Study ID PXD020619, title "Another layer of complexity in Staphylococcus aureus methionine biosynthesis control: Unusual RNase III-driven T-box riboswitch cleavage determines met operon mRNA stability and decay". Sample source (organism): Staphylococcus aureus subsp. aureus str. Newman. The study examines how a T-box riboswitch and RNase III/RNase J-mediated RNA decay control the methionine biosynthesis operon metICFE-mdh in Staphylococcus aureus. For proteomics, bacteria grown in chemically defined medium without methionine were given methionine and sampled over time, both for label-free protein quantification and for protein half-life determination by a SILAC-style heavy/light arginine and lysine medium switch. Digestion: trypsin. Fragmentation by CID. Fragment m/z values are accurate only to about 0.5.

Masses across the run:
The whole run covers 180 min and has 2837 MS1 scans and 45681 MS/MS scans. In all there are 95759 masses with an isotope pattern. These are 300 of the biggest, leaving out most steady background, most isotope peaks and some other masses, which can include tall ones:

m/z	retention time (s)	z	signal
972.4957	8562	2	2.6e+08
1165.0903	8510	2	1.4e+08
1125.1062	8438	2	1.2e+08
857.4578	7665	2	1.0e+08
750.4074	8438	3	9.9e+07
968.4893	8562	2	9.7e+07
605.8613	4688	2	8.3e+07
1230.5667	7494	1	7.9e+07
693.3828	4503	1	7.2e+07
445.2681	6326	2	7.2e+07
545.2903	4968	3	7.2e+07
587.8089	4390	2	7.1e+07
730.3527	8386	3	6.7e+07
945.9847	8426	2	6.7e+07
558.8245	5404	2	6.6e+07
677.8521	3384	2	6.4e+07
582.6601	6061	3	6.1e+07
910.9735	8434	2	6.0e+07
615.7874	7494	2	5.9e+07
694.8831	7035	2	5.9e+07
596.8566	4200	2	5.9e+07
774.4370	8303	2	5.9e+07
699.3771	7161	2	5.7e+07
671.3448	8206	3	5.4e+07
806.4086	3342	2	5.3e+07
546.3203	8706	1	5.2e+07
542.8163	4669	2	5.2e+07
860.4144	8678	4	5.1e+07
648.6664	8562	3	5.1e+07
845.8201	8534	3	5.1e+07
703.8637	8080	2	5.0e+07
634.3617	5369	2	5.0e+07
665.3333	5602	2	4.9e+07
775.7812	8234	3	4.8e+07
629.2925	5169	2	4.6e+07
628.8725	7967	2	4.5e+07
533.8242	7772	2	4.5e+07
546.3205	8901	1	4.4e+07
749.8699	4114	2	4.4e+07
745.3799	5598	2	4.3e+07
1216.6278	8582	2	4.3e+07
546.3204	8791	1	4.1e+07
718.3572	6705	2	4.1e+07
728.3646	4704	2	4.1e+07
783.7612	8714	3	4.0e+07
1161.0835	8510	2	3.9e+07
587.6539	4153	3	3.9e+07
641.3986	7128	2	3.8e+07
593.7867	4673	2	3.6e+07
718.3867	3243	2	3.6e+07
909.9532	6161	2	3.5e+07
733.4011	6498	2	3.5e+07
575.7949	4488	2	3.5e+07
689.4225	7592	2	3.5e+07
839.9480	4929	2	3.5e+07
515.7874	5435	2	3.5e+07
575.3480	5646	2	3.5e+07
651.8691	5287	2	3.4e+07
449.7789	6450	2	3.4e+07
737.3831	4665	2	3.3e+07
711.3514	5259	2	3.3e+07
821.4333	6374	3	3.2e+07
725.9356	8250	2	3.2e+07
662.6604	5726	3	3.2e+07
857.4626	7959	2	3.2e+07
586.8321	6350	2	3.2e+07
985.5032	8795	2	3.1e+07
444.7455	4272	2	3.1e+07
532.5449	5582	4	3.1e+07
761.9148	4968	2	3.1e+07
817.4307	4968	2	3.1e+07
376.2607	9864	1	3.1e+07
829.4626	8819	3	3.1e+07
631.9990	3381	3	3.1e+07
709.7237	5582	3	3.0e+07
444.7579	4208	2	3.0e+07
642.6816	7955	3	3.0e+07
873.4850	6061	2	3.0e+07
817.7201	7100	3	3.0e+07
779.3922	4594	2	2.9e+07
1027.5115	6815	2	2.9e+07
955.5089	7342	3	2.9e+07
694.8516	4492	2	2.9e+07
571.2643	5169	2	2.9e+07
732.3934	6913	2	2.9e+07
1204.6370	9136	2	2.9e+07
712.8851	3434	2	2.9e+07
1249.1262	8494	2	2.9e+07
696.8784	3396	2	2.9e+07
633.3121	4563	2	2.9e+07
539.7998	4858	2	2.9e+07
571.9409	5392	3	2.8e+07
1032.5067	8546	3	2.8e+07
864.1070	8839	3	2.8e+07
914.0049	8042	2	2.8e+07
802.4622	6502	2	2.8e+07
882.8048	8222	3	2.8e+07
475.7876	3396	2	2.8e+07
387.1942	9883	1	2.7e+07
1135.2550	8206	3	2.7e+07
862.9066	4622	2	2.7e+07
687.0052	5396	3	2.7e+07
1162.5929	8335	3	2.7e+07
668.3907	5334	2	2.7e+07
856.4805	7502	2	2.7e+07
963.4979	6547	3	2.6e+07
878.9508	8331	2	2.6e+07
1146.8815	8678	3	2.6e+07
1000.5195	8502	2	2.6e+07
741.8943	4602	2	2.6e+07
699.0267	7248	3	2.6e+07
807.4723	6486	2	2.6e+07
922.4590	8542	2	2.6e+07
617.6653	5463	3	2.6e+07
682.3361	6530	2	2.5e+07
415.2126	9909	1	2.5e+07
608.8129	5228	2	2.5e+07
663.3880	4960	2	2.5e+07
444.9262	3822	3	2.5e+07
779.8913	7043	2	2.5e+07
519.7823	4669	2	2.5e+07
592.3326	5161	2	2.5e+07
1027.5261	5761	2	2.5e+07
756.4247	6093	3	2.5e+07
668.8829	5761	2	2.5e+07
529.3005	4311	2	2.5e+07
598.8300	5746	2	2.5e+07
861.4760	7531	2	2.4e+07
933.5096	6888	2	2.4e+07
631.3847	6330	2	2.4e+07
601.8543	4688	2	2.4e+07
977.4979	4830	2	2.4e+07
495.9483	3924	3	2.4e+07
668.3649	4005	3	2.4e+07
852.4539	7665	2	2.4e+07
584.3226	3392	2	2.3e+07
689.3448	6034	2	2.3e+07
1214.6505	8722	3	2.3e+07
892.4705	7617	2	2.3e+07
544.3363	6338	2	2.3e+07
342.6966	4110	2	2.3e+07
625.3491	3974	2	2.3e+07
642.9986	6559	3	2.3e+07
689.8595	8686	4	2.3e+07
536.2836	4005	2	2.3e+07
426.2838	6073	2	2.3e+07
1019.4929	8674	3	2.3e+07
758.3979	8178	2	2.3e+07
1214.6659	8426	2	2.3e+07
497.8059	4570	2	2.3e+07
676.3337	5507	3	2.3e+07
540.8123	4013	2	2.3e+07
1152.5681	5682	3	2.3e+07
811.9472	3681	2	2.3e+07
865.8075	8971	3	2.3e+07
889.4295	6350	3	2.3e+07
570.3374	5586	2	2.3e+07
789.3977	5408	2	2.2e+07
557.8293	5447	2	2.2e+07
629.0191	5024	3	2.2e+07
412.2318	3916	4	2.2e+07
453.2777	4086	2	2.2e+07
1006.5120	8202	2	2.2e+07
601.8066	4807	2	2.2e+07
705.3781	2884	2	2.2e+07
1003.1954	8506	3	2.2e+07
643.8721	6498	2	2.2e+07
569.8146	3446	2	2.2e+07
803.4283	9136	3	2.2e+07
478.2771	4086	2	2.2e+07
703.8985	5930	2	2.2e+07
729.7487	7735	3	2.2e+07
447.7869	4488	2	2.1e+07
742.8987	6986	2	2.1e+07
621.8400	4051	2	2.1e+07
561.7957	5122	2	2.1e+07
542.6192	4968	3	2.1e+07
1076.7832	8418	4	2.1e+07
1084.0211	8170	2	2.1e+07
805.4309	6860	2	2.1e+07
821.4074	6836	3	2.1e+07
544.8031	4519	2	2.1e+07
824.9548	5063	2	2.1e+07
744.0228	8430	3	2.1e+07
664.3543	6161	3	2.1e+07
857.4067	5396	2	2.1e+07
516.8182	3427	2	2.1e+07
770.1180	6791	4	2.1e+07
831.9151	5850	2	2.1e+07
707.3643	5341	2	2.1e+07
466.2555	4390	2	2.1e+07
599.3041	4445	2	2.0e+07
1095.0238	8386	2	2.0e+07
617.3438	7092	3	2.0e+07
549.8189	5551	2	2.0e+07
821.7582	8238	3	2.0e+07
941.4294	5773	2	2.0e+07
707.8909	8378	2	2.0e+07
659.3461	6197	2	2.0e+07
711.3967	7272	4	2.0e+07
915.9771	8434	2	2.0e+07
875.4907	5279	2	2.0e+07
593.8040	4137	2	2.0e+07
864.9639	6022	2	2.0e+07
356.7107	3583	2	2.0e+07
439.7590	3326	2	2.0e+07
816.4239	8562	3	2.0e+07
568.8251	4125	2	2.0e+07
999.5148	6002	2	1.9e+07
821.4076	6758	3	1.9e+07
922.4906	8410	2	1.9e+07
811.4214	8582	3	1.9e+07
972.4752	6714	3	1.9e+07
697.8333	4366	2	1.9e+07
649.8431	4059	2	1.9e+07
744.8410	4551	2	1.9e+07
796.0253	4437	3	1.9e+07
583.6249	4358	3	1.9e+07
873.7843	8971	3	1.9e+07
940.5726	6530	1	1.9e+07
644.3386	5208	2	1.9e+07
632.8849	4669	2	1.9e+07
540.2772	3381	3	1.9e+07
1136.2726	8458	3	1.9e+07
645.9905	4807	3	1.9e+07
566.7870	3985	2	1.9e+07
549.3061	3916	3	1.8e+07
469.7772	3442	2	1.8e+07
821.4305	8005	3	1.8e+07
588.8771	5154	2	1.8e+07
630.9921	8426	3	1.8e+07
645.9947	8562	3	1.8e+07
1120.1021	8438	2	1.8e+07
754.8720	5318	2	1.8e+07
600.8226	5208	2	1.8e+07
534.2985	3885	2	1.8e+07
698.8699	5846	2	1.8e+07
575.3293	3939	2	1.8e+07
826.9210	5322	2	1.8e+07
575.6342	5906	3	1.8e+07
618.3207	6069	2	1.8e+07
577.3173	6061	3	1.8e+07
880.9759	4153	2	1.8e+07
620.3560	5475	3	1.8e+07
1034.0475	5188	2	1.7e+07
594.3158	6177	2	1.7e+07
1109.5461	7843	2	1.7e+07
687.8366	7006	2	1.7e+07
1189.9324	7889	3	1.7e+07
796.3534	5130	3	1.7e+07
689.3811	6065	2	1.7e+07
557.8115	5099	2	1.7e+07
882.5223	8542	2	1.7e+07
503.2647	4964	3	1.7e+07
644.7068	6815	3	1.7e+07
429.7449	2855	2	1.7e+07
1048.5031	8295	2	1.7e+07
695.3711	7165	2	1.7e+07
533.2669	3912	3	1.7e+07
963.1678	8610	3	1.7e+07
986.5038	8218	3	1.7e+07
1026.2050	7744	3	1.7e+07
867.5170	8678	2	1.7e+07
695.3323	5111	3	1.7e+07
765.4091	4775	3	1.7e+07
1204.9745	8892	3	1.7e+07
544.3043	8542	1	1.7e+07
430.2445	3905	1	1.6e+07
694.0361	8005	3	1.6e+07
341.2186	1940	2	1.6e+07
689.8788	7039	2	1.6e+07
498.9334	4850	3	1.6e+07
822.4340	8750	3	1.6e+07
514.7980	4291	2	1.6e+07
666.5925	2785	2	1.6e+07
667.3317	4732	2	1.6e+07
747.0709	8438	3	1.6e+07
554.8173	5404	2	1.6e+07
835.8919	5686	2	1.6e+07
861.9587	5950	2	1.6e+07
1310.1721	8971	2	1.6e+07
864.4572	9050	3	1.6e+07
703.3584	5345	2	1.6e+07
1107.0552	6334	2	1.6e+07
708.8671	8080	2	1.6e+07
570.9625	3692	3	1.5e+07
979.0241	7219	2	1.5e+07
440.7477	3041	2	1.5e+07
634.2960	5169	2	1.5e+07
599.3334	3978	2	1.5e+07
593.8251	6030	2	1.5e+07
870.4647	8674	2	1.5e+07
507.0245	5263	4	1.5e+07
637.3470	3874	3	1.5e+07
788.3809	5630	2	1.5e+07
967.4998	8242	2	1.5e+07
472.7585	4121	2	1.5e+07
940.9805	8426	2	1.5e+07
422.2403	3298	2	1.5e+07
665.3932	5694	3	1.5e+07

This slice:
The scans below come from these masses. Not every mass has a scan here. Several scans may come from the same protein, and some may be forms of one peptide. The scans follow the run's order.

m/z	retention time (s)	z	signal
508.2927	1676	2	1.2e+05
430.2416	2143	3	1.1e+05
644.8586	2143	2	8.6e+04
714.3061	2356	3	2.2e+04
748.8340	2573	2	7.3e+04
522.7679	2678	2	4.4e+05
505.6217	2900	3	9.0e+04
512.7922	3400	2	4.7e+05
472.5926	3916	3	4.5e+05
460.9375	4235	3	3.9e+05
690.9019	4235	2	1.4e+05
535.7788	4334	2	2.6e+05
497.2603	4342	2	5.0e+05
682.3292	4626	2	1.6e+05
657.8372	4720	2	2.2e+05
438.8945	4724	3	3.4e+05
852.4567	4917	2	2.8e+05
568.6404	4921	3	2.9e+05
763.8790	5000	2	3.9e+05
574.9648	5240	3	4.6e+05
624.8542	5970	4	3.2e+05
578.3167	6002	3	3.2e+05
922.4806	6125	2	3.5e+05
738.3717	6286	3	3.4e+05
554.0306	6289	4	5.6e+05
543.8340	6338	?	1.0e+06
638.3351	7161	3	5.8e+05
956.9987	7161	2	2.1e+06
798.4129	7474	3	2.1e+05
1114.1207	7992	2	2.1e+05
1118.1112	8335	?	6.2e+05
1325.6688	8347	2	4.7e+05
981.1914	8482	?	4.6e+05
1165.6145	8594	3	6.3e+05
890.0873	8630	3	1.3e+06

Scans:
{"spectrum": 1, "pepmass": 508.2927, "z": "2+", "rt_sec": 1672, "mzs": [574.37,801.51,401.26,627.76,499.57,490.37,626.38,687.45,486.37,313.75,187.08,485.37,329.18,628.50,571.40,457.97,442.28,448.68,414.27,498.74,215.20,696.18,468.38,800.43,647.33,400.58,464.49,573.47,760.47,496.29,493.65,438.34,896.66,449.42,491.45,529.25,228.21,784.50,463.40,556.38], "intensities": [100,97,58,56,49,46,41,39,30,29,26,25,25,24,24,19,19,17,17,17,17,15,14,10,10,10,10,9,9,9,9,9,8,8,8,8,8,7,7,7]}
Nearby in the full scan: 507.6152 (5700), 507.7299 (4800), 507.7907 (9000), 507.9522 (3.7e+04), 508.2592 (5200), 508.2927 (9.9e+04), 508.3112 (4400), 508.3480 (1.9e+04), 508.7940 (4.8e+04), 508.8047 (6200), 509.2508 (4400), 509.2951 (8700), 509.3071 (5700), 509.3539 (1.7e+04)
Suggested sequence: TLNIAPNHK[+8.0142]
Probability correct: 99%
Source protein: Putative lipid kinase NWMN_0695 (NWMN_0695, A6QF35) (or a close relative)
Peak labels: 187.08 a2 | 215.20 b2 | 329.18 b3 | 401.26 y7(2+) | 414.27 a4 | 442.28 b4 | 457.97 y8(2+) | 496.29 b5-17 | 499.57 prec-18(2+) | 556.38 y5-18 | 574.37 y5 | 687.45 y6 | 784.50 y7-17 | 801.51 y7

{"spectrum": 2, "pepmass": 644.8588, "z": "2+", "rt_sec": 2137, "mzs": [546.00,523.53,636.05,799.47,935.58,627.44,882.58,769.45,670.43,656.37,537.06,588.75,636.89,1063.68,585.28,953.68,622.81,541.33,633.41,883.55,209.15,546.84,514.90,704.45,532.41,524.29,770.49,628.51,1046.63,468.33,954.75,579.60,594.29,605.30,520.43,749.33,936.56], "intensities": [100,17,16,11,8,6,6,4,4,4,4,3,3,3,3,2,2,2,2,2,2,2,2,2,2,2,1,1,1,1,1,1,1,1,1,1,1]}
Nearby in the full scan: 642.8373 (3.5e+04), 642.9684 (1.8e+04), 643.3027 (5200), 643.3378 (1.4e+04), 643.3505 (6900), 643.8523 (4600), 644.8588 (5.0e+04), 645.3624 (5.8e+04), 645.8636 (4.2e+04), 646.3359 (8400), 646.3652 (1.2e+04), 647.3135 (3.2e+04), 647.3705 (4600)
Suggested sequence: TPHALIAGATGSGK[+8.0142]
Probability correct: 99%
Source protein: FtsK/SpoIIIE (DNA translocase stage III) family protein (NWMN_1634, A0A0H3K908)
Peak labels: 546.00 y12(2+) | 585.28 y7 | 633.41 b6 | 636.05 prec-18(2+) | 656.37 y8 | 704.45 b7 | 769.45 y9 | 770.49 y9 13C | 882.58 y10 | 883.55 y10 13C | 935.58 y11-18 | 953.68 y11 | 954.75 y11 13C

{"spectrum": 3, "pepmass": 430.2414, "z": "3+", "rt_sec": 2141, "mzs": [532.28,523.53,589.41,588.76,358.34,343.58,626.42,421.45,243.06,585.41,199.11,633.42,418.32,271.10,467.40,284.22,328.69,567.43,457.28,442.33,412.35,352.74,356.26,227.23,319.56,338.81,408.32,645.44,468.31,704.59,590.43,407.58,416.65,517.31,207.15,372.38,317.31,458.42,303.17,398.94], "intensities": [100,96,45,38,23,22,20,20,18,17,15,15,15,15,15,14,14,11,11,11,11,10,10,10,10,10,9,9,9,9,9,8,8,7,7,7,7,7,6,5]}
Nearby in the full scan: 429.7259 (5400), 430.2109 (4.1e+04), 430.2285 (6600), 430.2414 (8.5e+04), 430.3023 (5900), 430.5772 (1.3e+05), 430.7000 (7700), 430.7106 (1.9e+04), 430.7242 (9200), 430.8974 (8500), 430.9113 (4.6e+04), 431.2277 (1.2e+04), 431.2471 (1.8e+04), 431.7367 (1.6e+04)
Suggested sequence: TPHALIAGATGSGK[+8.0142]
Probability correct: 99%
Source protein: FtsK/SpoIIIE (DNA translocase stage III) family protein (NWMN_1634, A0A0H3K908)
Peak labels: 199.11 b2 | 317.31 b6(2+) | 328.69 y8(2+) | 352.74 b7(2+) | 356.26 y4 | 372.38 b8-18(2+) | 457.28 y5 | 467.40 b10(2+) | 585.41 y7 or y13-18(2+) | 633.42 b6 | 704.59 b7

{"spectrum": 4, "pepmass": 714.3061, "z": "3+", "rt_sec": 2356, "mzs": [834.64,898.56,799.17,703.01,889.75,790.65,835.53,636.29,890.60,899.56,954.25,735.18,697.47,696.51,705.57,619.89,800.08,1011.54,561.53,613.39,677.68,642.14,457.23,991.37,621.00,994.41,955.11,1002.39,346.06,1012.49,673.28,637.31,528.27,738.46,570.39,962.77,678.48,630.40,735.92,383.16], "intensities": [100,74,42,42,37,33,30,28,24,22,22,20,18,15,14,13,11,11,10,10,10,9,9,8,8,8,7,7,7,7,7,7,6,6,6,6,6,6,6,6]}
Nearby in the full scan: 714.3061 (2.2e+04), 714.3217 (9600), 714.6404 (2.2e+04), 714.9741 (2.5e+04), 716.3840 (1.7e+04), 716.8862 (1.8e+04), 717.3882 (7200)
Suggested sequence: C[+57.0215]GQQAQDDVQIC[+57.0215]TQC[+57.0215]GHK[+8.0142]
Probability correct: 99%
Source protein: Membrane-associated protein TcaA (tcaA, A6QJJ7)
Peak labels: 346.06 b3 | 457.23 b4-17 | 528.27 b5-17 | 570.39 y9(2+) | 613.39 b11-18(2+) | 619.89 y10(2+) | 642.14 y16(3+) | 673.28 b6 | 677.68 y11(2+) | 735.18 y12(2+) | 738.46 y6 | 799.17 y13(2+) | 834.64 y14(2+) | 898.56 y15(2+) or y7 | 962.77 y16(2+) | 991.37 y17(2+) | 1002.39 b9 | 1011.54 y8 | 1012.49 y8 13C

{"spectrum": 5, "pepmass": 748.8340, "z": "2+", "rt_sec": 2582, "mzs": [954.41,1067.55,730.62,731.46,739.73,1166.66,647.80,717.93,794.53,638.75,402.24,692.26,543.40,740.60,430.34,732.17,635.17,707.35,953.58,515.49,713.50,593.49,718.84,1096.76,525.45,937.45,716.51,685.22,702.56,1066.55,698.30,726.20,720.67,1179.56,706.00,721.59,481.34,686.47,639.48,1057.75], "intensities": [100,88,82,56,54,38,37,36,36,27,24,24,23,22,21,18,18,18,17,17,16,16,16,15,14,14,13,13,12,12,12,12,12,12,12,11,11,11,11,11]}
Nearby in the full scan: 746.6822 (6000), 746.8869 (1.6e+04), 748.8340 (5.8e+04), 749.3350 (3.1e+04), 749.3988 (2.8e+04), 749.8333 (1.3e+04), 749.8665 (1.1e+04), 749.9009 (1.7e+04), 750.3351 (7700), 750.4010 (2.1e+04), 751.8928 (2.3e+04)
Suggested sequence: TTQVIC[+57.0215]SNC[+57.0215]DYK[+8.0142]
Probability correct: 99%
Source protein: DNA topoisomerase 1 (topA, Q99UM1)
Peak labels: 402.24 a4 | 430.34 b4 | 515.49 a5 | 525.45 b5-18 or y8-18(2+) | 543.40 b5 | 593.49 y4 | 647.80 y10(2+) | 686.47 b6-17 | 707.35 y5 | 739.73 prec-18(2+) | 794.53 y6 | 937.45 y7-17 | 954.41 y7 | 1067.55 y8 | 1166.66 y9 | 1179.56 b10

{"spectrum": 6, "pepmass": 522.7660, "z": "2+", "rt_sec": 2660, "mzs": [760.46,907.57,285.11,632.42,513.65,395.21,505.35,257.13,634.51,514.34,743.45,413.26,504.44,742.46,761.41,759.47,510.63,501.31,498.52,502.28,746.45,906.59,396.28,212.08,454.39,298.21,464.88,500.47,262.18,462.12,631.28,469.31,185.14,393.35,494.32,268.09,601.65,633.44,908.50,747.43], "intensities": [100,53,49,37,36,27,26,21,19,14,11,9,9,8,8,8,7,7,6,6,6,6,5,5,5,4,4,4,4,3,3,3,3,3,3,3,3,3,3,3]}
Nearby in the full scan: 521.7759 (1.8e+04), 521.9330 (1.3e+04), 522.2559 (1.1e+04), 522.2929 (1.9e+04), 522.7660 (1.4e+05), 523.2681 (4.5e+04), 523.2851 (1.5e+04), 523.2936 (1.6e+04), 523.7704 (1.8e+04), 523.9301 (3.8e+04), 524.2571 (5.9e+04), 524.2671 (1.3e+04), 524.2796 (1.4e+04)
Suggested sequence: HFQIGYNR[+10.0083]
Probability correct: 99%
Source protein: FtsK/SpoIIIE (DNA translocase stage III) family protein (NWMN_1634, A0A0H3K908)
Peak labels: 185.14 y1 | 257.13 a2 | 285.11 b2 | 395.21 b3-18 | 413.26 b3 | 454.39 y7(2+) | 501.31 y4-18 | 513.65 prec-18(2+) | 632.42 y5 | 633.44 y5 13C | 742.46 y6-18 | 743.45 y6-17 | 746.45 b6 | 747.43 b6 13C | 760.46 y6 | 761.41 y6 13C | 907.57 y7 | 908.50 y7 13C

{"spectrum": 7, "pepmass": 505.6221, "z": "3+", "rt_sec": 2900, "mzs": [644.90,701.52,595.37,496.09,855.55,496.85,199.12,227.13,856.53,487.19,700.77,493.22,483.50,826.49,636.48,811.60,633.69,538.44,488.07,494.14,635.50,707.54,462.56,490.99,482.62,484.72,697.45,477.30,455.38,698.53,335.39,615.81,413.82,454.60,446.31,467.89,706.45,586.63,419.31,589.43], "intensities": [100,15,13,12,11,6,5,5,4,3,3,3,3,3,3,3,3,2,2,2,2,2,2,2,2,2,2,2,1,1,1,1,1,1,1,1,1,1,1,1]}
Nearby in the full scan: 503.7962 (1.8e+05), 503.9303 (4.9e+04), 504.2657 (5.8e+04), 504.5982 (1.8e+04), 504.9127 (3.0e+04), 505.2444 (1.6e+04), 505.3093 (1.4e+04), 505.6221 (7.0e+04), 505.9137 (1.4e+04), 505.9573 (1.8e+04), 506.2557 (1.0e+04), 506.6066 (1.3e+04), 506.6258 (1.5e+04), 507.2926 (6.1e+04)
Suggested sequence: ILVNAIENNDK[+8.0142]QK[+8.0142]
Probability correct: 99%
Source protein: Membrane-associated protein TcaA (tcaA, A6QJJ7)
Peak labels: 199.12 a2 | 227.13 b2 | 493.22 b5-18 | 538.44 y9(2+) | 595.37 y10(2+) | 644.90 y11(2+) | 701.52 y12(2+)

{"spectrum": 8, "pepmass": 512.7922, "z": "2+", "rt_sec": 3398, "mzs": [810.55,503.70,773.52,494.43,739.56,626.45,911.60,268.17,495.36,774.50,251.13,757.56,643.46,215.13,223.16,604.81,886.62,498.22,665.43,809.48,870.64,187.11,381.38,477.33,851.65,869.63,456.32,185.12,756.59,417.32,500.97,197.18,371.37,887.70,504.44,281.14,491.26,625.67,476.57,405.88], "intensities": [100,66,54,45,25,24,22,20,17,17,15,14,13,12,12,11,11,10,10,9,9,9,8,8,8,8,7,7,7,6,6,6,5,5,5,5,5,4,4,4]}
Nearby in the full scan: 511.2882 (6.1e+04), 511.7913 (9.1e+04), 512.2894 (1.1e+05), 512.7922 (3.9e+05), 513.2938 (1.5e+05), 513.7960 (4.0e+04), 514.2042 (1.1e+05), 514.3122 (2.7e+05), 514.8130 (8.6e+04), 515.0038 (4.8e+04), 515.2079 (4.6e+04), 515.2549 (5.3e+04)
Suggested sequence: ITALQDDIK[+8.0142]
Probability correct: 99%
Source protein: FtsK/SpoIIIE (DNA translocase stage III) family protein (NWMN_1634, A0A0H3K908)
Peak labels: 187.11 a2 | 197.18 b2-18 | 215.13 b2 | 268.17 y2 or b3-18 | 371.37 a4 | 381.38 b4-18 | 405.88 y7(2+) | 456.32 y8(2+) | 498.22 y4 | 503.70 prec-18(2+) | 626.45 y5 | 739.56 y6 | 757.56 b7 | 810.55 y7 | 870.64 b8 | 911.60 y8

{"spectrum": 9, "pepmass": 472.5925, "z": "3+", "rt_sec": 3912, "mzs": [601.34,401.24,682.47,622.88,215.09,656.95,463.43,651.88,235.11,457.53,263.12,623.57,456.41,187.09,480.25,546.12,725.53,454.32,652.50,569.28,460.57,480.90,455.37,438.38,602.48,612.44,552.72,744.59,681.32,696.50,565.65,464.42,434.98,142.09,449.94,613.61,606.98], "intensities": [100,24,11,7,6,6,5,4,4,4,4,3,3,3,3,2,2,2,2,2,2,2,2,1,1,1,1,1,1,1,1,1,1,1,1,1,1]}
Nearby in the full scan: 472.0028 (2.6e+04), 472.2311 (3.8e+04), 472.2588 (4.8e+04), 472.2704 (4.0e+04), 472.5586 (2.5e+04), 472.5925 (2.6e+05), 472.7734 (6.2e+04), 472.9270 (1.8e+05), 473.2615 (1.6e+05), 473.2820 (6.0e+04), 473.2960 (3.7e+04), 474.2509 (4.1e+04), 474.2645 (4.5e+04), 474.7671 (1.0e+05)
Suggested sequence: ITPDALESHISPK[+8.0142]
Probability correct: 70%
Source protein: Aminotransferase (NWMN_0919, A0A0H3K7A7), if the peptide is right
Peak labels: 187.09 a2 | 215.09 b2 | 235.11 y2-17 | 401.24 y11(3+) | 480.25 b5-18 | 601.34 y11(2+) | 651.88 y12(2+)

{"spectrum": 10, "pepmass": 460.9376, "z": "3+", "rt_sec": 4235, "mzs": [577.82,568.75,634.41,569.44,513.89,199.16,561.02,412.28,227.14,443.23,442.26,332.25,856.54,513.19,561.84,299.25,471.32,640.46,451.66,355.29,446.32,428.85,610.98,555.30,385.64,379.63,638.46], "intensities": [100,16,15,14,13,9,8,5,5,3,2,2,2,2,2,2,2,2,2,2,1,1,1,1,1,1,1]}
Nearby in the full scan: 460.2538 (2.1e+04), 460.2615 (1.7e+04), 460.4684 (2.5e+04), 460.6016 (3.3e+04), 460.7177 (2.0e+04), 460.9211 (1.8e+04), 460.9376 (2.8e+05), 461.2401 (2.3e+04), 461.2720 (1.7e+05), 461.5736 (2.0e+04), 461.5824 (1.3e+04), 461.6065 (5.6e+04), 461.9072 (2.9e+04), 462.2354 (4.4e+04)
Suggested sequence: IIQSYK[+8.0142]DIINR[+10.0083]
Probability correct: 99%
Source protein: Capsular polysaccharide synthesis enzyme CapG (capG, A0A0H3K5M7)
Peak labels: 199.16 a2 | 227.14 b2 | 355.29 b3 | 412.28 y3 | 442.26 b4 | 513.89 y8(2+) | 568.75 y9-18(2+) | 577.82 y9(2+) | 634.41 y10(2+) | 640.46 y5 | 856.54 b7

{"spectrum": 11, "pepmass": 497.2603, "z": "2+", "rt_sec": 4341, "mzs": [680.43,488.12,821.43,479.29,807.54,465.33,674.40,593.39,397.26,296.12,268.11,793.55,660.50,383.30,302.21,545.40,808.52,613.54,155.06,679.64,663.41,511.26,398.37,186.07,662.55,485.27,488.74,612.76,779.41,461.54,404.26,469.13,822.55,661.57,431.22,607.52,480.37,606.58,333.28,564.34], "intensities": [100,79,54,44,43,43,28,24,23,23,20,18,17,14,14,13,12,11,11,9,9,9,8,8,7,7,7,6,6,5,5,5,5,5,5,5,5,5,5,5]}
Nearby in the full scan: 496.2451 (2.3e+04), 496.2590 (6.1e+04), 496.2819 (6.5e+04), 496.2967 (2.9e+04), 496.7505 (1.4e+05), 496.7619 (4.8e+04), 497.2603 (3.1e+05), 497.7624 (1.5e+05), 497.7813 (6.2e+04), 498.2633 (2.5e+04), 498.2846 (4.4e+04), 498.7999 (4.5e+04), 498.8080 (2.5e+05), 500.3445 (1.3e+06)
Suggested sequence: EAISQYFK[+8.0142]
Probability correct: 99%
Source protein: Aminotransferase (NWMN_0919, A0A0H3K7A7)
Peak labels: 155.06 y1 | 296.12 b3-18 | 302.21 y2 | 383.30 b4-18 | 397.26 y6(2+) | 465.33 y3 | 488.12 prec-18(2+) | 511.26 b5-18 | 593.39 y4 | 663.41 y5-17 | 674.40 b6-18 | 680.43 y5 | 793.55 y6 | 821.43 b7-18

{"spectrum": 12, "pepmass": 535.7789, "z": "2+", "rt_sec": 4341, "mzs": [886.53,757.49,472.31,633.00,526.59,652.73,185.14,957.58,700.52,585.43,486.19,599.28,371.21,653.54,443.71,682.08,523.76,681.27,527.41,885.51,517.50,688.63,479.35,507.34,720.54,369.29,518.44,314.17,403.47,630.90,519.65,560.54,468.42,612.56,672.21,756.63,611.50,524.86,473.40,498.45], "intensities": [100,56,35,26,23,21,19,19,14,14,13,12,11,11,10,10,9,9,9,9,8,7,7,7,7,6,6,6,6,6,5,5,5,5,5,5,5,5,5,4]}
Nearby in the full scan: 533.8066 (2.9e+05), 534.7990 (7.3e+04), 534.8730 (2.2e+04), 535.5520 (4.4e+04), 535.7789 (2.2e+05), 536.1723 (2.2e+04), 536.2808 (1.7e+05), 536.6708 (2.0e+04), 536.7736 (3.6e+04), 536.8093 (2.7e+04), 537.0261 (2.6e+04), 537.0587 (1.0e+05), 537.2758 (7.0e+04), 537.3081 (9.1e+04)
Suggested sequence: IAEGDITWR[+10.0083]
Probability correct: 99%
Source protein: DNA topoisomerase 1 (topA, Q99UM1)
Peak labels: 185.14 y1 or b2 | 314.17 b3 | 371.21 y2 or b4 | 443.71 y7(2+) | 468.42 b5-18 | 472.31 y3 | 473.40 y3 13C | 479.35 y8(2+) | 486.19 b5 | 585.43 y4 | 599.28 b6 | 700.52 y5 or b7 | 757.49 y6 | 886.53 y7 | 957.58 y8

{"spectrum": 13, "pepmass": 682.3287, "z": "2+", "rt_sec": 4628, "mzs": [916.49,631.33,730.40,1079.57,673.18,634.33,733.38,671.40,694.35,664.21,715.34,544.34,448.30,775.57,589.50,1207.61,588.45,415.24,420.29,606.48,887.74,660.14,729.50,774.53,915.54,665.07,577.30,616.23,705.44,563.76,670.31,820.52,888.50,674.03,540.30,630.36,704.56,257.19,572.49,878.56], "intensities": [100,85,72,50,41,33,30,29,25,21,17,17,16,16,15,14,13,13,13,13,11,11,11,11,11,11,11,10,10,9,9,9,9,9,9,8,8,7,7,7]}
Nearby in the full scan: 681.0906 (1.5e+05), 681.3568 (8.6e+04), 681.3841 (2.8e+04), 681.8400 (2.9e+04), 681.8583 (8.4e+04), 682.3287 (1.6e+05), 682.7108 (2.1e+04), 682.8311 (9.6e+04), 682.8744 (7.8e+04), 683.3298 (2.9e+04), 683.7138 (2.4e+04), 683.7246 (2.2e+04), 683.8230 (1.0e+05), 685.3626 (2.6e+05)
Suggested sequence: GVGAYWVSETER[+10.0083]
Probability correct: 99%
Source protein: Phage major head protein (NWMN_0294, A0A0H3K6S6)
Peak labels: 257.19 a4 | 415.24 y3 | 420.29 a5 | 448.30 b5 | 540.30 y8(2+) | 544.34 y4 | 616.23 b6-18 | 631.33 y5 | 634.33 b6 | 673.18 prec-18(2+) | 705.44 a7 | 715.34 b7-18 | 730.40 y6 | 733.38 b7 | 820.52 b8 | 916.49 y7 | 1079.57 y8 | 1207.61 y10

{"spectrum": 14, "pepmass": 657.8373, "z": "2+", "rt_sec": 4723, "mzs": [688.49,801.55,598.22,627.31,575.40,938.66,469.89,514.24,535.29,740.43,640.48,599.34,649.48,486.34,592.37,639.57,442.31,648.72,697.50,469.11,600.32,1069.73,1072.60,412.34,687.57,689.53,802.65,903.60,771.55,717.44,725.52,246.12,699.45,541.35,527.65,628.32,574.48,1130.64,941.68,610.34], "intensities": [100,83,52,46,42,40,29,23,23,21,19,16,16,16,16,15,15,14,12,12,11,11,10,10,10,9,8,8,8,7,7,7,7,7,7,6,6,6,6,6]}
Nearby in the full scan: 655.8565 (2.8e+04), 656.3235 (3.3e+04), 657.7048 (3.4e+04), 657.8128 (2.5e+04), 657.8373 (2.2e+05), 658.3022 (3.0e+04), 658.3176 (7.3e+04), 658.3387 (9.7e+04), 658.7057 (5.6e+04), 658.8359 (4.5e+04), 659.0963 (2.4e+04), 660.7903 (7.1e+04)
Suggested sequence: MNMHILYNLR[+10.0083]
Probability correct: 99%
Source protein: Uncharacterized protein (NWMN_0365, A0A0H3K6X7)
Peak labels: 246.12 b2 | 412.34 y3 | 469.89 y7(2+) | 486.34 a4 | 514.24 b4 | 535.29 y8(2+) | 575.40 y4 | 592.37 y9(2+) | 610.34 b5-17 | 627.31 b5 | 628.32 b5 13C | 648.72 prec-18(2+) | 688.49 y5 | 689.53 y5 13C | 740.43 b6 | 801.55 y6 | 802.65 y6 13C | 903.60 b7 | 938.66 y7 | 1069.73 y8 | 1130.64 b9

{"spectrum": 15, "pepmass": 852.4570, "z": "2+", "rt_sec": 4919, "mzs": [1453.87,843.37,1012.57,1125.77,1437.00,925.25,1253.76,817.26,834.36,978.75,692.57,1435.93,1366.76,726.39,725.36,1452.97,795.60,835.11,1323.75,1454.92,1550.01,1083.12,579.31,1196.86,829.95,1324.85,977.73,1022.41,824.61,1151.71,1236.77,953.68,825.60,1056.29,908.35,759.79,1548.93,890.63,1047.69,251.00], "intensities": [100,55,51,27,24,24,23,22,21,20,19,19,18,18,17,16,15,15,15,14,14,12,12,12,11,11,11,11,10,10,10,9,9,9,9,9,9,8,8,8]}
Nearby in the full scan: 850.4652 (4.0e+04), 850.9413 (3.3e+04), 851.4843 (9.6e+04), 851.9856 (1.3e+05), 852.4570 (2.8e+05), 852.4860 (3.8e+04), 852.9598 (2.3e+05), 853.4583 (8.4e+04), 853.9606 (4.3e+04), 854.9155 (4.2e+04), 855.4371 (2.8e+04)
Suggested sequence: HLSIQLSENEGDIIK[+8.0142]
Probability correct: 99%
Source protein: Putative lipid kinase NWMN_0695 (NWMN_0695, A6QF35) (or a close relative)
Peak labels: 579.31 b5 | 692.57 b6 | 843.37 prec-18(2+) | 890.63 b8-18 | 908.35 b8 or y8-17 | 1012.57 y9 | 1022.41 b9 | 1125.77 y10 | 1151.71 b10 | 1236.77 y11-17 | 1253.76 y11 | 1323.75 b12 | 1324.85 b12 13C | 1366.76 y12 | 1435.93 y13-18 | 1437.00 b13 | 1453.87 y13 | 1454.92 y13 13C | 1548.93 y14-18 | 1550.01 b14 or y14-17

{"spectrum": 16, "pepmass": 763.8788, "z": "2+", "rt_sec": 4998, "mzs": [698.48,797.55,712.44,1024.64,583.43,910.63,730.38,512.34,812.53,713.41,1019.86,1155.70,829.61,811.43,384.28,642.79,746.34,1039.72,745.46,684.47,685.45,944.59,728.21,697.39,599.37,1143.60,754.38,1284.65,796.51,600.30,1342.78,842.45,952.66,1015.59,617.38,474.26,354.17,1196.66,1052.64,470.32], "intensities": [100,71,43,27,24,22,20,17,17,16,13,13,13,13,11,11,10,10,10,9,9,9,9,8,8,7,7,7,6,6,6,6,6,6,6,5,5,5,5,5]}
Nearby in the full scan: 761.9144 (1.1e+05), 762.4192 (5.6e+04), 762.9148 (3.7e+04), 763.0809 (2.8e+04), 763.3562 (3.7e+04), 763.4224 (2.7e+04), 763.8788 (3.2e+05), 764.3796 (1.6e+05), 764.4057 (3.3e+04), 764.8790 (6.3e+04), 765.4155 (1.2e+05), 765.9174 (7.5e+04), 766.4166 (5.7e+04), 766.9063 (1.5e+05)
Suggested sequence: EIEMNLVDAQQAR[+10.0083]
Probability correct: 99%
Source protein: DNA topoisomerase 1 (topA, Q99UM1)
Peak labels: 354.17 b3-18 | 384.28 y3 | 512.34 y4 | 583.43 y5 | 599.37 b5-18 | 617.38 b5 | 642.79 y11(2+) | 698.48 y6 | 712.44 b6-18 | 730.38 b6 | 797.55 y7 | 811.43 b7-18 | 812.53 b7-17 | 829.61 b7 | 910.63 y8 | 944.59 b8 | 1015.59 b9 | 1024.64 y9 | 1143.60 b10 | 1155.70 y10 | 1284.65 y11 | 1342.78 b12

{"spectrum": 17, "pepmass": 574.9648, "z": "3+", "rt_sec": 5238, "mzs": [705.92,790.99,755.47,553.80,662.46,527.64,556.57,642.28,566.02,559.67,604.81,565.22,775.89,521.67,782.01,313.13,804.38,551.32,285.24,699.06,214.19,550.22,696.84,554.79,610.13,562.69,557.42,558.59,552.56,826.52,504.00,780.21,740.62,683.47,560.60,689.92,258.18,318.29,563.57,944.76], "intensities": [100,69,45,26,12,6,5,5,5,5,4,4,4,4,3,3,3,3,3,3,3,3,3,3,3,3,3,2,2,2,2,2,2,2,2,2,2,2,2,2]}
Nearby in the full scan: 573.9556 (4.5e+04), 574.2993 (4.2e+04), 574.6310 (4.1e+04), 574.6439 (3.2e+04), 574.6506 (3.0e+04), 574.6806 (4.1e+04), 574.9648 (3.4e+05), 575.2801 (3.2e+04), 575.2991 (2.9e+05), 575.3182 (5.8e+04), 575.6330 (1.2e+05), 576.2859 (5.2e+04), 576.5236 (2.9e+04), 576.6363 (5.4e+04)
Suggested sequence: AAAVSDYTPVDVLEHK[+8.0142]
Probability correct: 90%
Source protein: Coenzyme A biosynthesis bifunctional protein CoaBC (coaBC, A0A0H3KCD1)
Peak labels: 214.19 b3 | 313.13 b4 | 604.81 y10(2+) | 662.46 y11(2+) | 696.84 y12-18(2+) | 705.92 y12(2+) | 755.47 y13(2+) | 775.89 b15-18(2+) | 782.01 y14-18(2+) | 790.99 y14(2+)

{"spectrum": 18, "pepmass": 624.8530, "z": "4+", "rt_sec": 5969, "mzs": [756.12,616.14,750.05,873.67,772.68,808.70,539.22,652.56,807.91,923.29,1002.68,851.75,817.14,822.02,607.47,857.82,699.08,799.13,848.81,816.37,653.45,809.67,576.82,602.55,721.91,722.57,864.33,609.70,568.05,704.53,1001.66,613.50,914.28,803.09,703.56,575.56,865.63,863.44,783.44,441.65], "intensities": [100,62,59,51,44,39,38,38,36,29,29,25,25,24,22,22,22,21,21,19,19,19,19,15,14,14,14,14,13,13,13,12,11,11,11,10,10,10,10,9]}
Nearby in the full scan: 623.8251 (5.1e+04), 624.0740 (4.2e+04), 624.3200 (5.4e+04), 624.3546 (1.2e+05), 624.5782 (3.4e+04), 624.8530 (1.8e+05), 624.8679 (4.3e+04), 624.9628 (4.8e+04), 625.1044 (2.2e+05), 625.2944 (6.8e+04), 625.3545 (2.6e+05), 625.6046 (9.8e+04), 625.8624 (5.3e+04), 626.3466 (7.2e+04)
Suggested sequence: AC[+57.0215]GIHMLVATQR[+10.0083]PSVNVITGLIK[+8.0142]
Probability correct: 99%
Source protein: FtsK/SpoIIIE (DNA translocase stage III) family protein (NWMN_1634, A0A0H3K908)
Peak labels: 441.65 b8(2+) | 539.22 y5 or b5 | 652.56 y6 | 653.45 y6 13C | 721.91 y13(2+) | 756.12 y21(3+) | 772.68 y14(2+) | 783.44 b7 | 807.91 y15(2+) | 816.37 b15(2+) | 857.82 y16(2+) | 864.33 b8-18 or b16-18(2+) | 865.63 y8 | 873.67 b16(2+) | 923.29 b17(2+)

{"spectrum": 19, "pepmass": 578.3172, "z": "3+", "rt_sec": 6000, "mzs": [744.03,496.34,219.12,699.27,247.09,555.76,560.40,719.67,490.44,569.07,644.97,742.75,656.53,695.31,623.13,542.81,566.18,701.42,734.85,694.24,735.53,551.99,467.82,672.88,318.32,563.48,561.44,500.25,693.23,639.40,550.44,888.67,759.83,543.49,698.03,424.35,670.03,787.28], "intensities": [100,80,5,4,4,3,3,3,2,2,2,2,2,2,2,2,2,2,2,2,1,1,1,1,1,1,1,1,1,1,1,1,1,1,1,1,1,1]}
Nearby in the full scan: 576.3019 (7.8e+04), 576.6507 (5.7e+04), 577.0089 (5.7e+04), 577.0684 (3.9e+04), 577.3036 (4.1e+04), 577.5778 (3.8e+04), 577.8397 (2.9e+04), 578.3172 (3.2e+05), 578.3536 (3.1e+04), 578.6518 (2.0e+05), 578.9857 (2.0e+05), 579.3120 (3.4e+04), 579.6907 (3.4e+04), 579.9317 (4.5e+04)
Suggested sequence: not identified

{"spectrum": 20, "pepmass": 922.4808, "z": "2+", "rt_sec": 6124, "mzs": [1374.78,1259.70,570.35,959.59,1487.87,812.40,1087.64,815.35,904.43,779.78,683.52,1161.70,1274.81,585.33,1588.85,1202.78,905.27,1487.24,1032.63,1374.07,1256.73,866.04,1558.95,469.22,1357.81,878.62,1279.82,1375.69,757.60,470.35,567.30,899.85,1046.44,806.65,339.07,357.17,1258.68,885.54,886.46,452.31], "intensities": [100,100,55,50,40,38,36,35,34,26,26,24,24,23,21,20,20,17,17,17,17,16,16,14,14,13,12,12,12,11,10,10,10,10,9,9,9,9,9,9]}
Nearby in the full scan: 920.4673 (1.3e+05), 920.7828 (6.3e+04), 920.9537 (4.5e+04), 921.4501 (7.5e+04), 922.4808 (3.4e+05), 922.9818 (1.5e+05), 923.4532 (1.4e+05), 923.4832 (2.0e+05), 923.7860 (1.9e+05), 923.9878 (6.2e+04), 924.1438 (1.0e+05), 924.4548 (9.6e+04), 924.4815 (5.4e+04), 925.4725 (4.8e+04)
Suggested sequence: ITAALDGDQFEITNVTK[+8.0142]
Probability correct: 99%
Source protein: DNA topoisomerase 1 (topA, Q99UM1)
Peak labels: 357.17 b4 | 452.31 b5-18 or y4-17 | 469.22 y4 | 567.30 b6-18 | 570.35 y5 | 585.33 b6 | 683.52 y6 | 757.60 b8 | 806.65 y15-18(2+) | 812.40 y7 | 815.35 y15(2+) | 866.04 y16(2+) | 885.54 b9 | 959.59 y8 | 1032.63 b10 | 1087.64 y9 | 1161.70 b11 | 1202.78 y10 | 1256.73 b12-18 | 1259.70 y11 | 1274.81 b12 | 1357.81 b13-18 or y12-17 | 1374.78 y12 | 1487.87 y13 | 1558.95 y14 | 1588.85 b15

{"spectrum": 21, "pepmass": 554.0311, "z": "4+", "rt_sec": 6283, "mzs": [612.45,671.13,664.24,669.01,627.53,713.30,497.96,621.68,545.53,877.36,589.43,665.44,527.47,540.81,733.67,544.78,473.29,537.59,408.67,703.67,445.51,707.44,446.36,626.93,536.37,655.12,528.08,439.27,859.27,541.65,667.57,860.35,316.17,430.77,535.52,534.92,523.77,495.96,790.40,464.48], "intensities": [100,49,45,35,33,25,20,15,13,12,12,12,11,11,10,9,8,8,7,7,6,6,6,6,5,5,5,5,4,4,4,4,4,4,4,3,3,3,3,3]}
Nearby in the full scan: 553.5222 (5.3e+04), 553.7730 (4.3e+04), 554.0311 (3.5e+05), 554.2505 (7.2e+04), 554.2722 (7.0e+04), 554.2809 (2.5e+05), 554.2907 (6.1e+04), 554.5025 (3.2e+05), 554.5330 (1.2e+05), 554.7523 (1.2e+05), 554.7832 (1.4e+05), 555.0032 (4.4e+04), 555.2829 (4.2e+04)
Suggested sequence: DSMNWNEITQGIEHIPGK[+8.0142]K[+8.0142]
Probability correct: 99%
Source protein: Putative lipid kinase NWMN_0695 (NWMN_0695, A6QF35) (or a close relative)
Peak labels: 316.17 b3-18 | 445.51 y4 | 497.96 y9(2+) | 527.47 y14(3+) | 589.43 y15(3+) | 612.45 y11(2+) | 627.53 y16(3+) | 669.01 y12(2+) | 671.13 y17(3+) | 733.67 y13(2+) | 790.40 y14(2+) | 859.27 b7-18 | 877.36 b7

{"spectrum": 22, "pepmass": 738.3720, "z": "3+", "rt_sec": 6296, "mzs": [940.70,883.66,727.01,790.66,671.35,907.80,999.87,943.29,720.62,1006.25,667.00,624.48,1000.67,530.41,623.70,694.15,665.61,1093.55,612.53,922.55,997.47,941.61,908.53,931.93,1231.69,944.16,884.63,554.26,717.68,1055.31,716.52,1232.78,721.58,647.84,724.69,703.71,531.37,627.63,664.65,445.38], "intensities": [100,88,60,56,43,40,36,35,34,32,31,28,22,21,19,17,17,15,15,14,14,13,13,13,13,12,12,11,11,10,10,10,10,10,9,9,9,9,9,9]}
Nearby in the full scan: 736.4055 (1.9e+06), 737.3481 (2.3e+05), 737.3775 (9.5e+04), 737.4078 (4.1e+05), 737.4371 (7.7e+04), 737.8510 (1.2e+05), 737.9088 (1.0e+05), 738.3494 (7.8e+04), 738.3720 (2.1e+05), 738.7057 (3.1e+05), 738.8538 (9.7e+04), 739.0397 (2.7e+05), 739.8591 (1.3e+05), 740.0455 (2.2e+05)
The same neutral mass as scan 21, at another charge and at about the same time. The peaks in common include scan 21's y4, y11(2+), y14(2+), y16(3+) and y17(3+).
Suggested sequence: DSMNWNEITQGIEHIPGK[+8.0142]K[+8.0142]
Probability correct: 90%
Source protein: Putative lipid kinase NWMN_0695 (NWMN_0695, A6QF35) (or a close relative)
Peak labels: 445.38 y4 | 612.53 y11(2+) | 627.63 y16(3+) | 671.35 y17(3+) | 790.66 y14(2+) | 883.66 y15(2+) | 940.70 y16(2+) | 1006.25 y17(2+)

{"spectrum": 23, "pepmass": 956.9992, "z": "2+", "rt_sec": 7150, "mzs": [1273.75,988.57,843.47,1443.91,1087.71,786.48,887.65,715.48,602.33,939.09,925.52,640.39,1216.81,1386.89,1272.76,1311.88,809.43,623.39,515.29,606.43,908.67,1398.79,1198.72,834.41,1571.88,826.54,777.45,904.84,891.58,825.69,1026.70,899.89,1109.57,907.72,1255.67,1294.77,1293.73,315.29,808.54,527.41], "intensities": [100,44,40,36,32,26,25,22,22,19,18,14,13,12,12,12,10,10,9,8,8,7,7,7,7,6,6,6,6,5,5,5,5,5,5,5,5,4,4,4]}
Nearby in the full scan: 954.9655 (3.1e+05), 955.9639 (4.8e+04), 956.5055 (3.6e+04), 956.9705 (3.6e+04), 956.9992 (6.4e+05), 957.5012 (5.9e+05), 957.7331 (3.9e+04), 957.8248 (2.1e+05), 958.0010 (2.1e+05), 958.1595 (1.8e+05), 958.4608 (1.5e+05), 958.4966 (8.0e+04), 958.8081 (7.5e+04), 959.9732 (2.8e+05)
Suggested sequence: NINQGIGEVTTALSSIC[+57.0215]K[+8.0142]
Probability correct: 99%
Source protein: Putative lipid kinase NWMN_0695 (NWMN_0695, A6QF35) (or a close relative)
Peak labels: 315.29 y2 | 515.29 y4 | 527.41 b5 | 602.33 y5 | 623.39 b6-17 | 640.39 b6 | 715.48 y6 | 777.45 y15-18(2+) | 786.48 y7 | 808.54 b8-18 | 809.43 b8-17 | 826.54 b8 | 843.47 y16(2+) | 887.65 y8 | 908.67 b9-17 | 925.52 b9 | 988.57 y9 | 1026.70 b10 | 1087.71 y10 | 1109.57 b11-18 | 1216.81 y11 | 1255.67 y12-18 | 1273.75 y12 | 1293.73 b13-18 | 1294.77 b13-17 | 1311.88 b13 | 1386.89 y13 | 1398.79 b14 | 1443.91 y14 | 1571.88 y15

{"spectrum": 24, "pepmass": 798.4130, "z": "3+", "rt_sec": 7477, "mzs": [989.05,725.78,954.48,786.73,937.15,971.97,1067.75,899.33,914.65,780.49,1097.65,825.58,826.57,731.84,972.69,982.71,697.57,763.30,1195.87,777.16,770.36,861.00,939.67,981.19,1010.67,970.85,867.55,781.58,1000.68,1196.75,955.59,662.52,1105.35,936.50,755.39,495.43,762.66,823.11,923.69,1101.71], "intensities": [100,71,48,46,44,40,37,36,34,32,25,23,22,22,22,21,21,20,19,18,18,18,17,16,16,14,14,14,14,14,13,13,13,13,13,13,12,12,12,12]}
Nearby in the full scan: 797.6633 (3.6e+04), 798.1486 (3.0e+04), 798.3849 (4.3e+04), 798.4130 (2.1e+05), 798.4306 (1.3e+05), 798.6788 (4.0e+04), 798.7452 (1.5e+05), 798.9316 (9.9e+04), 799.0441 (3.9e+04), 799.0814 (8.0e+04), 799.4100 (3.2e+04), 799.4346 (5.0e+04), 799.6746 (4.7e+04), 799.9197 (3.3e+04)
Suggested sequence: EANK[+8.0142]DGYVDVVQLEYNLLHR[+10.0083]
Probability correct: 99%
Source protein: Aldo/keto reductase family protein (NWMN_0572, A0A0H3KB88)
Peak labels: 662.52 y5 | 697.57 y11(2+) | 755.39 y12(2+) | 786.73 b7 | 825.58 y6 | 867.55 b8-18 | 914.65 y15(2+) | 923.69 b16(2+) | 954.48 y7 | 955.59 y7 13C | 971.97 y16(2+) | 1000.68 b9 | 1067.75 y8 | 1105.35 b19(2+) | 1195.87 y9 | 1196.75 y9 13C

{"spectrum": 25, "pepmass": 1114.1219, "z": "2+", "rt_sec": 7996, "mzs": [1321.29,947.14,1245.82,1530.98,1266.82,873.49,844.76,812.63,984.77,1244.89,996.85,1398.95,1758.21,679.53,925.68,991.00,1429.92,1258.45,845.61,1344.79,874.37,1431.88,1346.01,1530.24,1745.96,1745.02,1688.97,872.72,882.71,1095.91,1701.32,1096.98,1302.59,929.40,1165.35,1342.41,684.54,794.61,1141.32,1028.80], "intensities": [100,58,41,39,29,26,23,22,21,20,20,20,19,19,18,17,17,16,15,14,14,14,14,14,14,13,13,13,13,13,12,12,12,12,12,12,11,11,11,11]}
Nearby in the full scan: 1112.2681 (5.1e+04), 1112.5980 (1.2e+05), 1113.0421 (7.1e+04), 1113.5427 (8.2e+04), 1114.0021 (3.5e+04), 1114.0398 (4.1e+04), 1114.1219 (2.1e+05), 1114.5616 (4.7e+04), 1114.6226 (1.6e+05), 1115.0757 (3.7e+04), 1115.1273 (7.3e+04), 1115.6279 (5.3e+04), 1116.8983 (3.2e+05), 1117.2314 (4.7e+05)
Suggested sequence: GTVIVGGITYNNLIQSVELAR[+10.0083]
Probability correct: 90%
Source protein: Capsular polysaccharide synthesis enzyme CapG (capG, A0A0H3K5M7)
Peak labels: 679.53 b8-18 | 684.54 y6 | 794.61 y7-18 | 812.63 y7 | 925.68 y8 | 929.40 y17(2+) | 1266.82 y11 | 1398.95 b14-17 | 1429.92 y12 | 1530.98 y13 | 1758.21 y16

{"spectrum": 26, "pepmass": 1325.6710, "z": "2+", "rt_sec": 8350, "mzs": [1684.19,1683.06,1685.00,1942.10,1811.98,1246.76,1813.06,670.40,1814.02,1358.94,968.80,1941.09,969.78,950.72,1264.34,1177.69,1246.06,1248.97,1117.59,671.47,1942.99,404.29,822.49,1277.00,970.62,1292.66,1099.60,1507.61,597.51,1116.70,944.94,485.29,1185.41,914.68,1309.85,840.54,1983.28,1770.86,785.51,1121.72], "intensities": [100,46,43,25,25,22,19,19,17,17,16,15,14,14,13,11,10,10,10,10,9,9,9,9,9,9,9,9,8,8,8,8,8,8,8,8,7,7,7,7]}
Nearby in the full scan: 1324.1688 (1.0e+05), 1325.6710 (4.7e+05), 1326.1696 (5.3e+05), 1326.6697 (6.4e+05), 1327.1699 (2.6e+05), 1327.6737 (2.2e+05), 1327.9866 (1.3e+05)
Suggested sequence: LPSVSLLEEPQVIESDEDWITDK[+8.0142]
Probability correct: 90%
Source protein: FtsK/SpoIIIE (DNA translocase stage III) family protein (NWMN_1634, A0A0H3K908)
Peak labels: 597.51 b6 | 670.40 y5 | 671.47 y5 13C | 785.51 y6 | 914.68 y7 | 950.72 b9-18 | 968.80 b9 | 1099.60 y9-17 | 1116.70 y9 | 1358.94 y11 | 1683.06 y14 | 1811.98 y15 | 1813.06 y15 13C | 1941.09 y16

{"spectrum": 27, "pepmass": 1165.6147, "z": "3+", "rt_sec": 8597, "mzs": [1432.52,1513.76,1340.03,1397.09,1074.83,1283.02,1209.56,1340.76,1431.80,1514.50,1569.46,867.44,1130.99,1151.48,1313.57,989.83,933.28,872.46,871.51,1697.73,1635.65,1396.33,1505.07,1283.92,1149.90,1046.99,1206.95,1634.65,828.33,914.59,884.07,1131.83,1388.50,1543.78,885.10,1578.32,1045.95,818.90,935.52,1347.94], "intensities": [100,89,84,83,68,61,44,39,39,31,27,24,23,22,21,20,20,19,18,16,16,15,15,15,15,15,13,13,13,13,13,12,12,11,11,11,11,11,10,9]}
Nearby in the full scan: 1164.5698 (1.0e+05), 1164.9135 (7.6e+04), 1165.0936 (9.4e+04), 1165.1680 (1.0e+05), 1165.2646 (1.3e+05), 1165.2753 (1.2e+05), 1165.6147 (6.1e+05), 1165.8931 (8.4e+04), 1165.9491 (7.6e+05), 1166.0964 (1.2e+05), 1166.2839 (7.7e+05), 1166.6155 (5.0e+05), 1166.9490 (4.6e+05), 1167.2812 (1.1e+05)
Suggested sequence: INNQYALNFVGLGLIVQNAENVQDGSK[+8.0142]DIFGK[+8.0142]
Probability correct: 90%
Source protein: Putative lipid kinase NWMN_0695 (NWMN_0695, A6QF35) (or a close relative)
Peak labels: 867.44 y8 | 933.28 y17(2+) | 989.83 y18(2+) | 1045.95 y19(2+) or y29-18(3+) | 1074.83 y20(2+) | 1130.99 y21(2+) | 1209.56 y11 | 1283.02 y24(2+) | 1340.03 y25(2+) | 1396.33 y26(2+) | 1431.80 y27(2+) | 1513.76 y28(2+) | 1634.65 y30(2+)

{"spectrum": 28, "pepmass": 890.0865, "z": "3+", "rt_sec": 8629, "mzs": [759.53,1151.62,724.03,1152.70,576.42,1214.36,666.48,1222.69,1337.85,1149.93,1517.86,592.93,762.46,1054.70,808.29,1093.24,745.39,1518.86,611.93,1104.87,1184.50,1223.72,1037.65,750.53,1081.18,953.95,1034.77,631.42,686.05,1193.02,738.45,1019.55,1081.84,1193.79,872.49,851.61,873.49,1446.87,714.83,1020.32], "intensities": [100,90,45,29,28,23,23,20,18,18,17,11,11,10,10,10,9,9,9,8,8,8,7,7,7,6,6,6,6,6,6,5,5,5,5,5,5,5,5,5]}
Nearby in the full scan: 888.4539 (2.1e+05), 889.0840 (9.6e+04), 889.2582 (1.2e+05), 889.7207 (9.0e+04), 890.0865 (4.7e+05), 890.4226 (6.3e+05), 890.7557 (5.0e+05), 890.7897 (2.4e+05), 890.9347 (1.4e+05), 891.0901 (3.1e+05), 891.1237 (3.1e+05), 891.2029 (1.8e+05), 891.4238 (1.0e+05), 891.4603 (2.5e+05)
Suggested sequence: FK[+8.0142]DAMHLADFFDAPYEMFLESK[+8.0142]
Probability correct: 99%
Source protein: Uncharacterized protein (NWMN_0365, A0A0H3K6X7)
Peak labels: 576.42 y9(2+) | 592.93 b10(2+) | 611.93 y10(2+) | 631.42 y5 | 666.48 b11(2+) | 724.03 b12(2+) | 738.45 b6 | 745.39 y6-17 | 750.53 b13-18(2+) | 759.53 b13(2+) | 762.46 y6 | 808.29 b14(2+) | 851.61 b7 | 953.95 b16(2+) | 1034.77 y17(2+) | 1037.65 b9 | 1054.70 y8 | 1093.24 b18(2+) | 1149.93 b19(2+) | 1151.62 y9 | 1152.70 y9 13C | 1193.02 y20(2+) | 1214.36 b20(2+) | 1222.69 y10 | 1223.72 y10 13C | 1337.85 y11 | 1446.87 b12 | 1517.86 b13 | 1518.86 b13 13C

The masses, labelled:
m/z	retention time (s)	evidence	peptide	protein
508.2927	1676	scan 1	TLNIAPNHK[+8.0142]	NWMN_0695 (or a close relative)
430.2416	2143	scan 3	TPHALIAGATGSGK[+8.0142]	FtsK/SpoIIIE (DNA translocase stage III) family protein (A0A0H3K908)
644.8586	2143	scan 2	TPHALIAGATGSGK[+8.0142]	FtsK/SpoIIIE (DNA translocase stage III) family protein (A0A0H3K908)
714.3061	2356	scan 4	C[+57.0215]GQQAQDDVQIC[+57.0215]TQC[+57.0215]GHK[+8.0142]	tcaA
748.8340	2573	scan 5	TTQVIC[+57.0215]SNC[+57.0215]DYK[+8.0142]	topA
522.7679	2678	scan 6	HFQIGYNR[+10.0083]	FtsK/SpoIIIE (DNA translocase stage III) family protein (A0A0H3K908)
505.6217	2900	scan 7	ILVNAIENNDK[+8.0142]QK[+8.0142]	tcaA
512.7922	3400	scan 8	ITALQDDIK[+8.0142]	FtsK/SpoIIIE (DNA translocase stage III) family protein (A0A0H3K908)
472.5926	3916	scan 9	ITPDALESHISPK[+8.0142] (uncertain)	Aminotransferase (A0A0H3K7A7), if the peptide is right
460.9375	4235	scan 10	IIQSYK[+8.0142]DIINR[+10.0083]	capG
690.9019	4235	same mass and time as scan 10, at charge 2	IIQSYK[+8.0142]DIINR[+10.0083]	capG
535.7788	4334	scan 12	IAEGDITWR[+10.0083]	topA
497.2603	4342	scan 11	EAISQYFK[+8.0142]	Aminotransferase (A0A0H3K7A7)
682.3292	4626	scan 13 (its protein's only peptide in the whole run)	GVGAYWVSETER[+10.0083]	Phage major head protein (A0A0H3K6S6) (rests on one peptide)
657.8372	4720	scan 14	MNMHILYNLR[+10.0083]	Uncharacterized protein (A0A0H3K6X7)
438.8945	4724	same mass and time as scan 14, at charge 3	MNMHILYNLR[+10.0083]	Uncharacterized protein (A0A0H3K6X7)
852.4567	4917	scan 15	HLSIQLSENEGDIIK[+8.0142]	NWMN_0695 (or a close relative)
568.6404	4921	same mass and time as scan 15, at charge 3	HLSIQLSENEGDIIK[+8.0142]	NWMN_0695 (or a close relative)
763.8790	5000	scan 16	EIEMNLVDAQQAR[+10.0083]	topA
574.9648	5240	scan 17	AAAVSDYTPVDVLEHK[+8.0142]	coaBC
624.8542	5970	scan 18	AC[+57.0215]GIHMLVATQR[+10.0083]PSVNVITGLIK[+8.0142]	FtsK/SpoIIIE (DNA translocase stage III) family protein (A0A0H3K908)
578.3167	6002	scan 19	not assigned	-
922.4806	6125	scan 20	ITAALDGDQFEITNVTK[+8.0142]	topA
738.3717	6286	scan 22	DSMNWNEITQGIEHIPGK[+8.0142]K[+8.0142]	NWMN_0695 (or a close relative)
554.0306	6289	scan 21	DSMNWNEITQGIEHIPGK[+8.0142]K[+8.0142]	NWMN_0695 (or a close relative)
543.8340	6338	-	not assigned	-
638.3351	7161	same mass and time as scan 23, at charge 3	NINQGIGEVTTALSSIC[+57.0215]K[+8.0142]	NWMN_0695 (or a close relative)
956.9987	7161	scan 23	NINQGIGEVTTALSSIC[+57.0215]K[+8.0142]	NWMN_0695 (or a close relative)
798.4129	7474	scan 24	EANK[+8.0142]DGYVDVVQLEYNLLHR[+10.0083]	Aldo/keto reductase family protein (A0A0H3KB88)
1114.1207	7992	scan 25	GTVIVGGITYNNLIQSVELAR[+10.0083]	capG
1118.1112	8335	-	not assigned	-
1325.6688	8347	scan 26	LPSVSLLEEPQVIESDEDWITDK[+8.0142]	FtsK/SpoIIIE (DNA translocase stage III) family protein (A0A0H3K908)
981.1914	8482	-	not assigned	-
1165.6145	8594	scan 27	INNQYALNFVGLGLIVQNAENVQDGSK[+8.0142]DIFGK[+8.0142]	NWMN_0695 (or a close relative)
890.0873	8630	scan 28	FK[+8.0142]DAMHLADFFDAPYEMFLESK[+8.0142]	Uncharacterized protein (A0A0H3K6X7)

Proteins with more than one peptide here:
- Scans 1, 15, 21, 22, 23 and 27: 5 peptides of Putative lipid kinase NWMN_0695 (NWMN_0695, A6QF35). These scans cover residues 20-52, 108-116, 135-166 and 247-265 of its 305 residues. Each could also come from a close relative.
- Scans 2, 3, 6, 8, 18 and 26: 5 peptides of FtsK/SpoIIIE (DNA translocase stage III) family protein (NWMN_1634, A0A0H3K908). These scans cover residues 816-838, 880-888, 958-971, 1096-1118 and 1232-1239 of its 1274 residues.
- Scans 4 and 7: 2 peptides of Membrane-associated protein TcaA (tcaA, A6QJJ7). These scans cover residues 7-24 and 82-94 of its 460 residues.
- Scans 5, 12, 16 and 20: 4 peptides of DNA topoisomerase 1 (topA, Q99UM1). These scans cover residues 127-139, 227-243, 534-542 and 673-684 of its 689 residues.
- Scans 10 and 25: 2 peptides of Capsular polysaccharide synthesis enzyme CapG (capG, A0A0H3K5M7). These scans cover residues 312-332 and 359-369 of its 374 residues.
- Scans 14 and 28: 2 peptides of Uncharacterized protein (NWMN_0365, A0A0H3K6X7). These scans cover residues 1-10 and 49-70 of its 87 residues.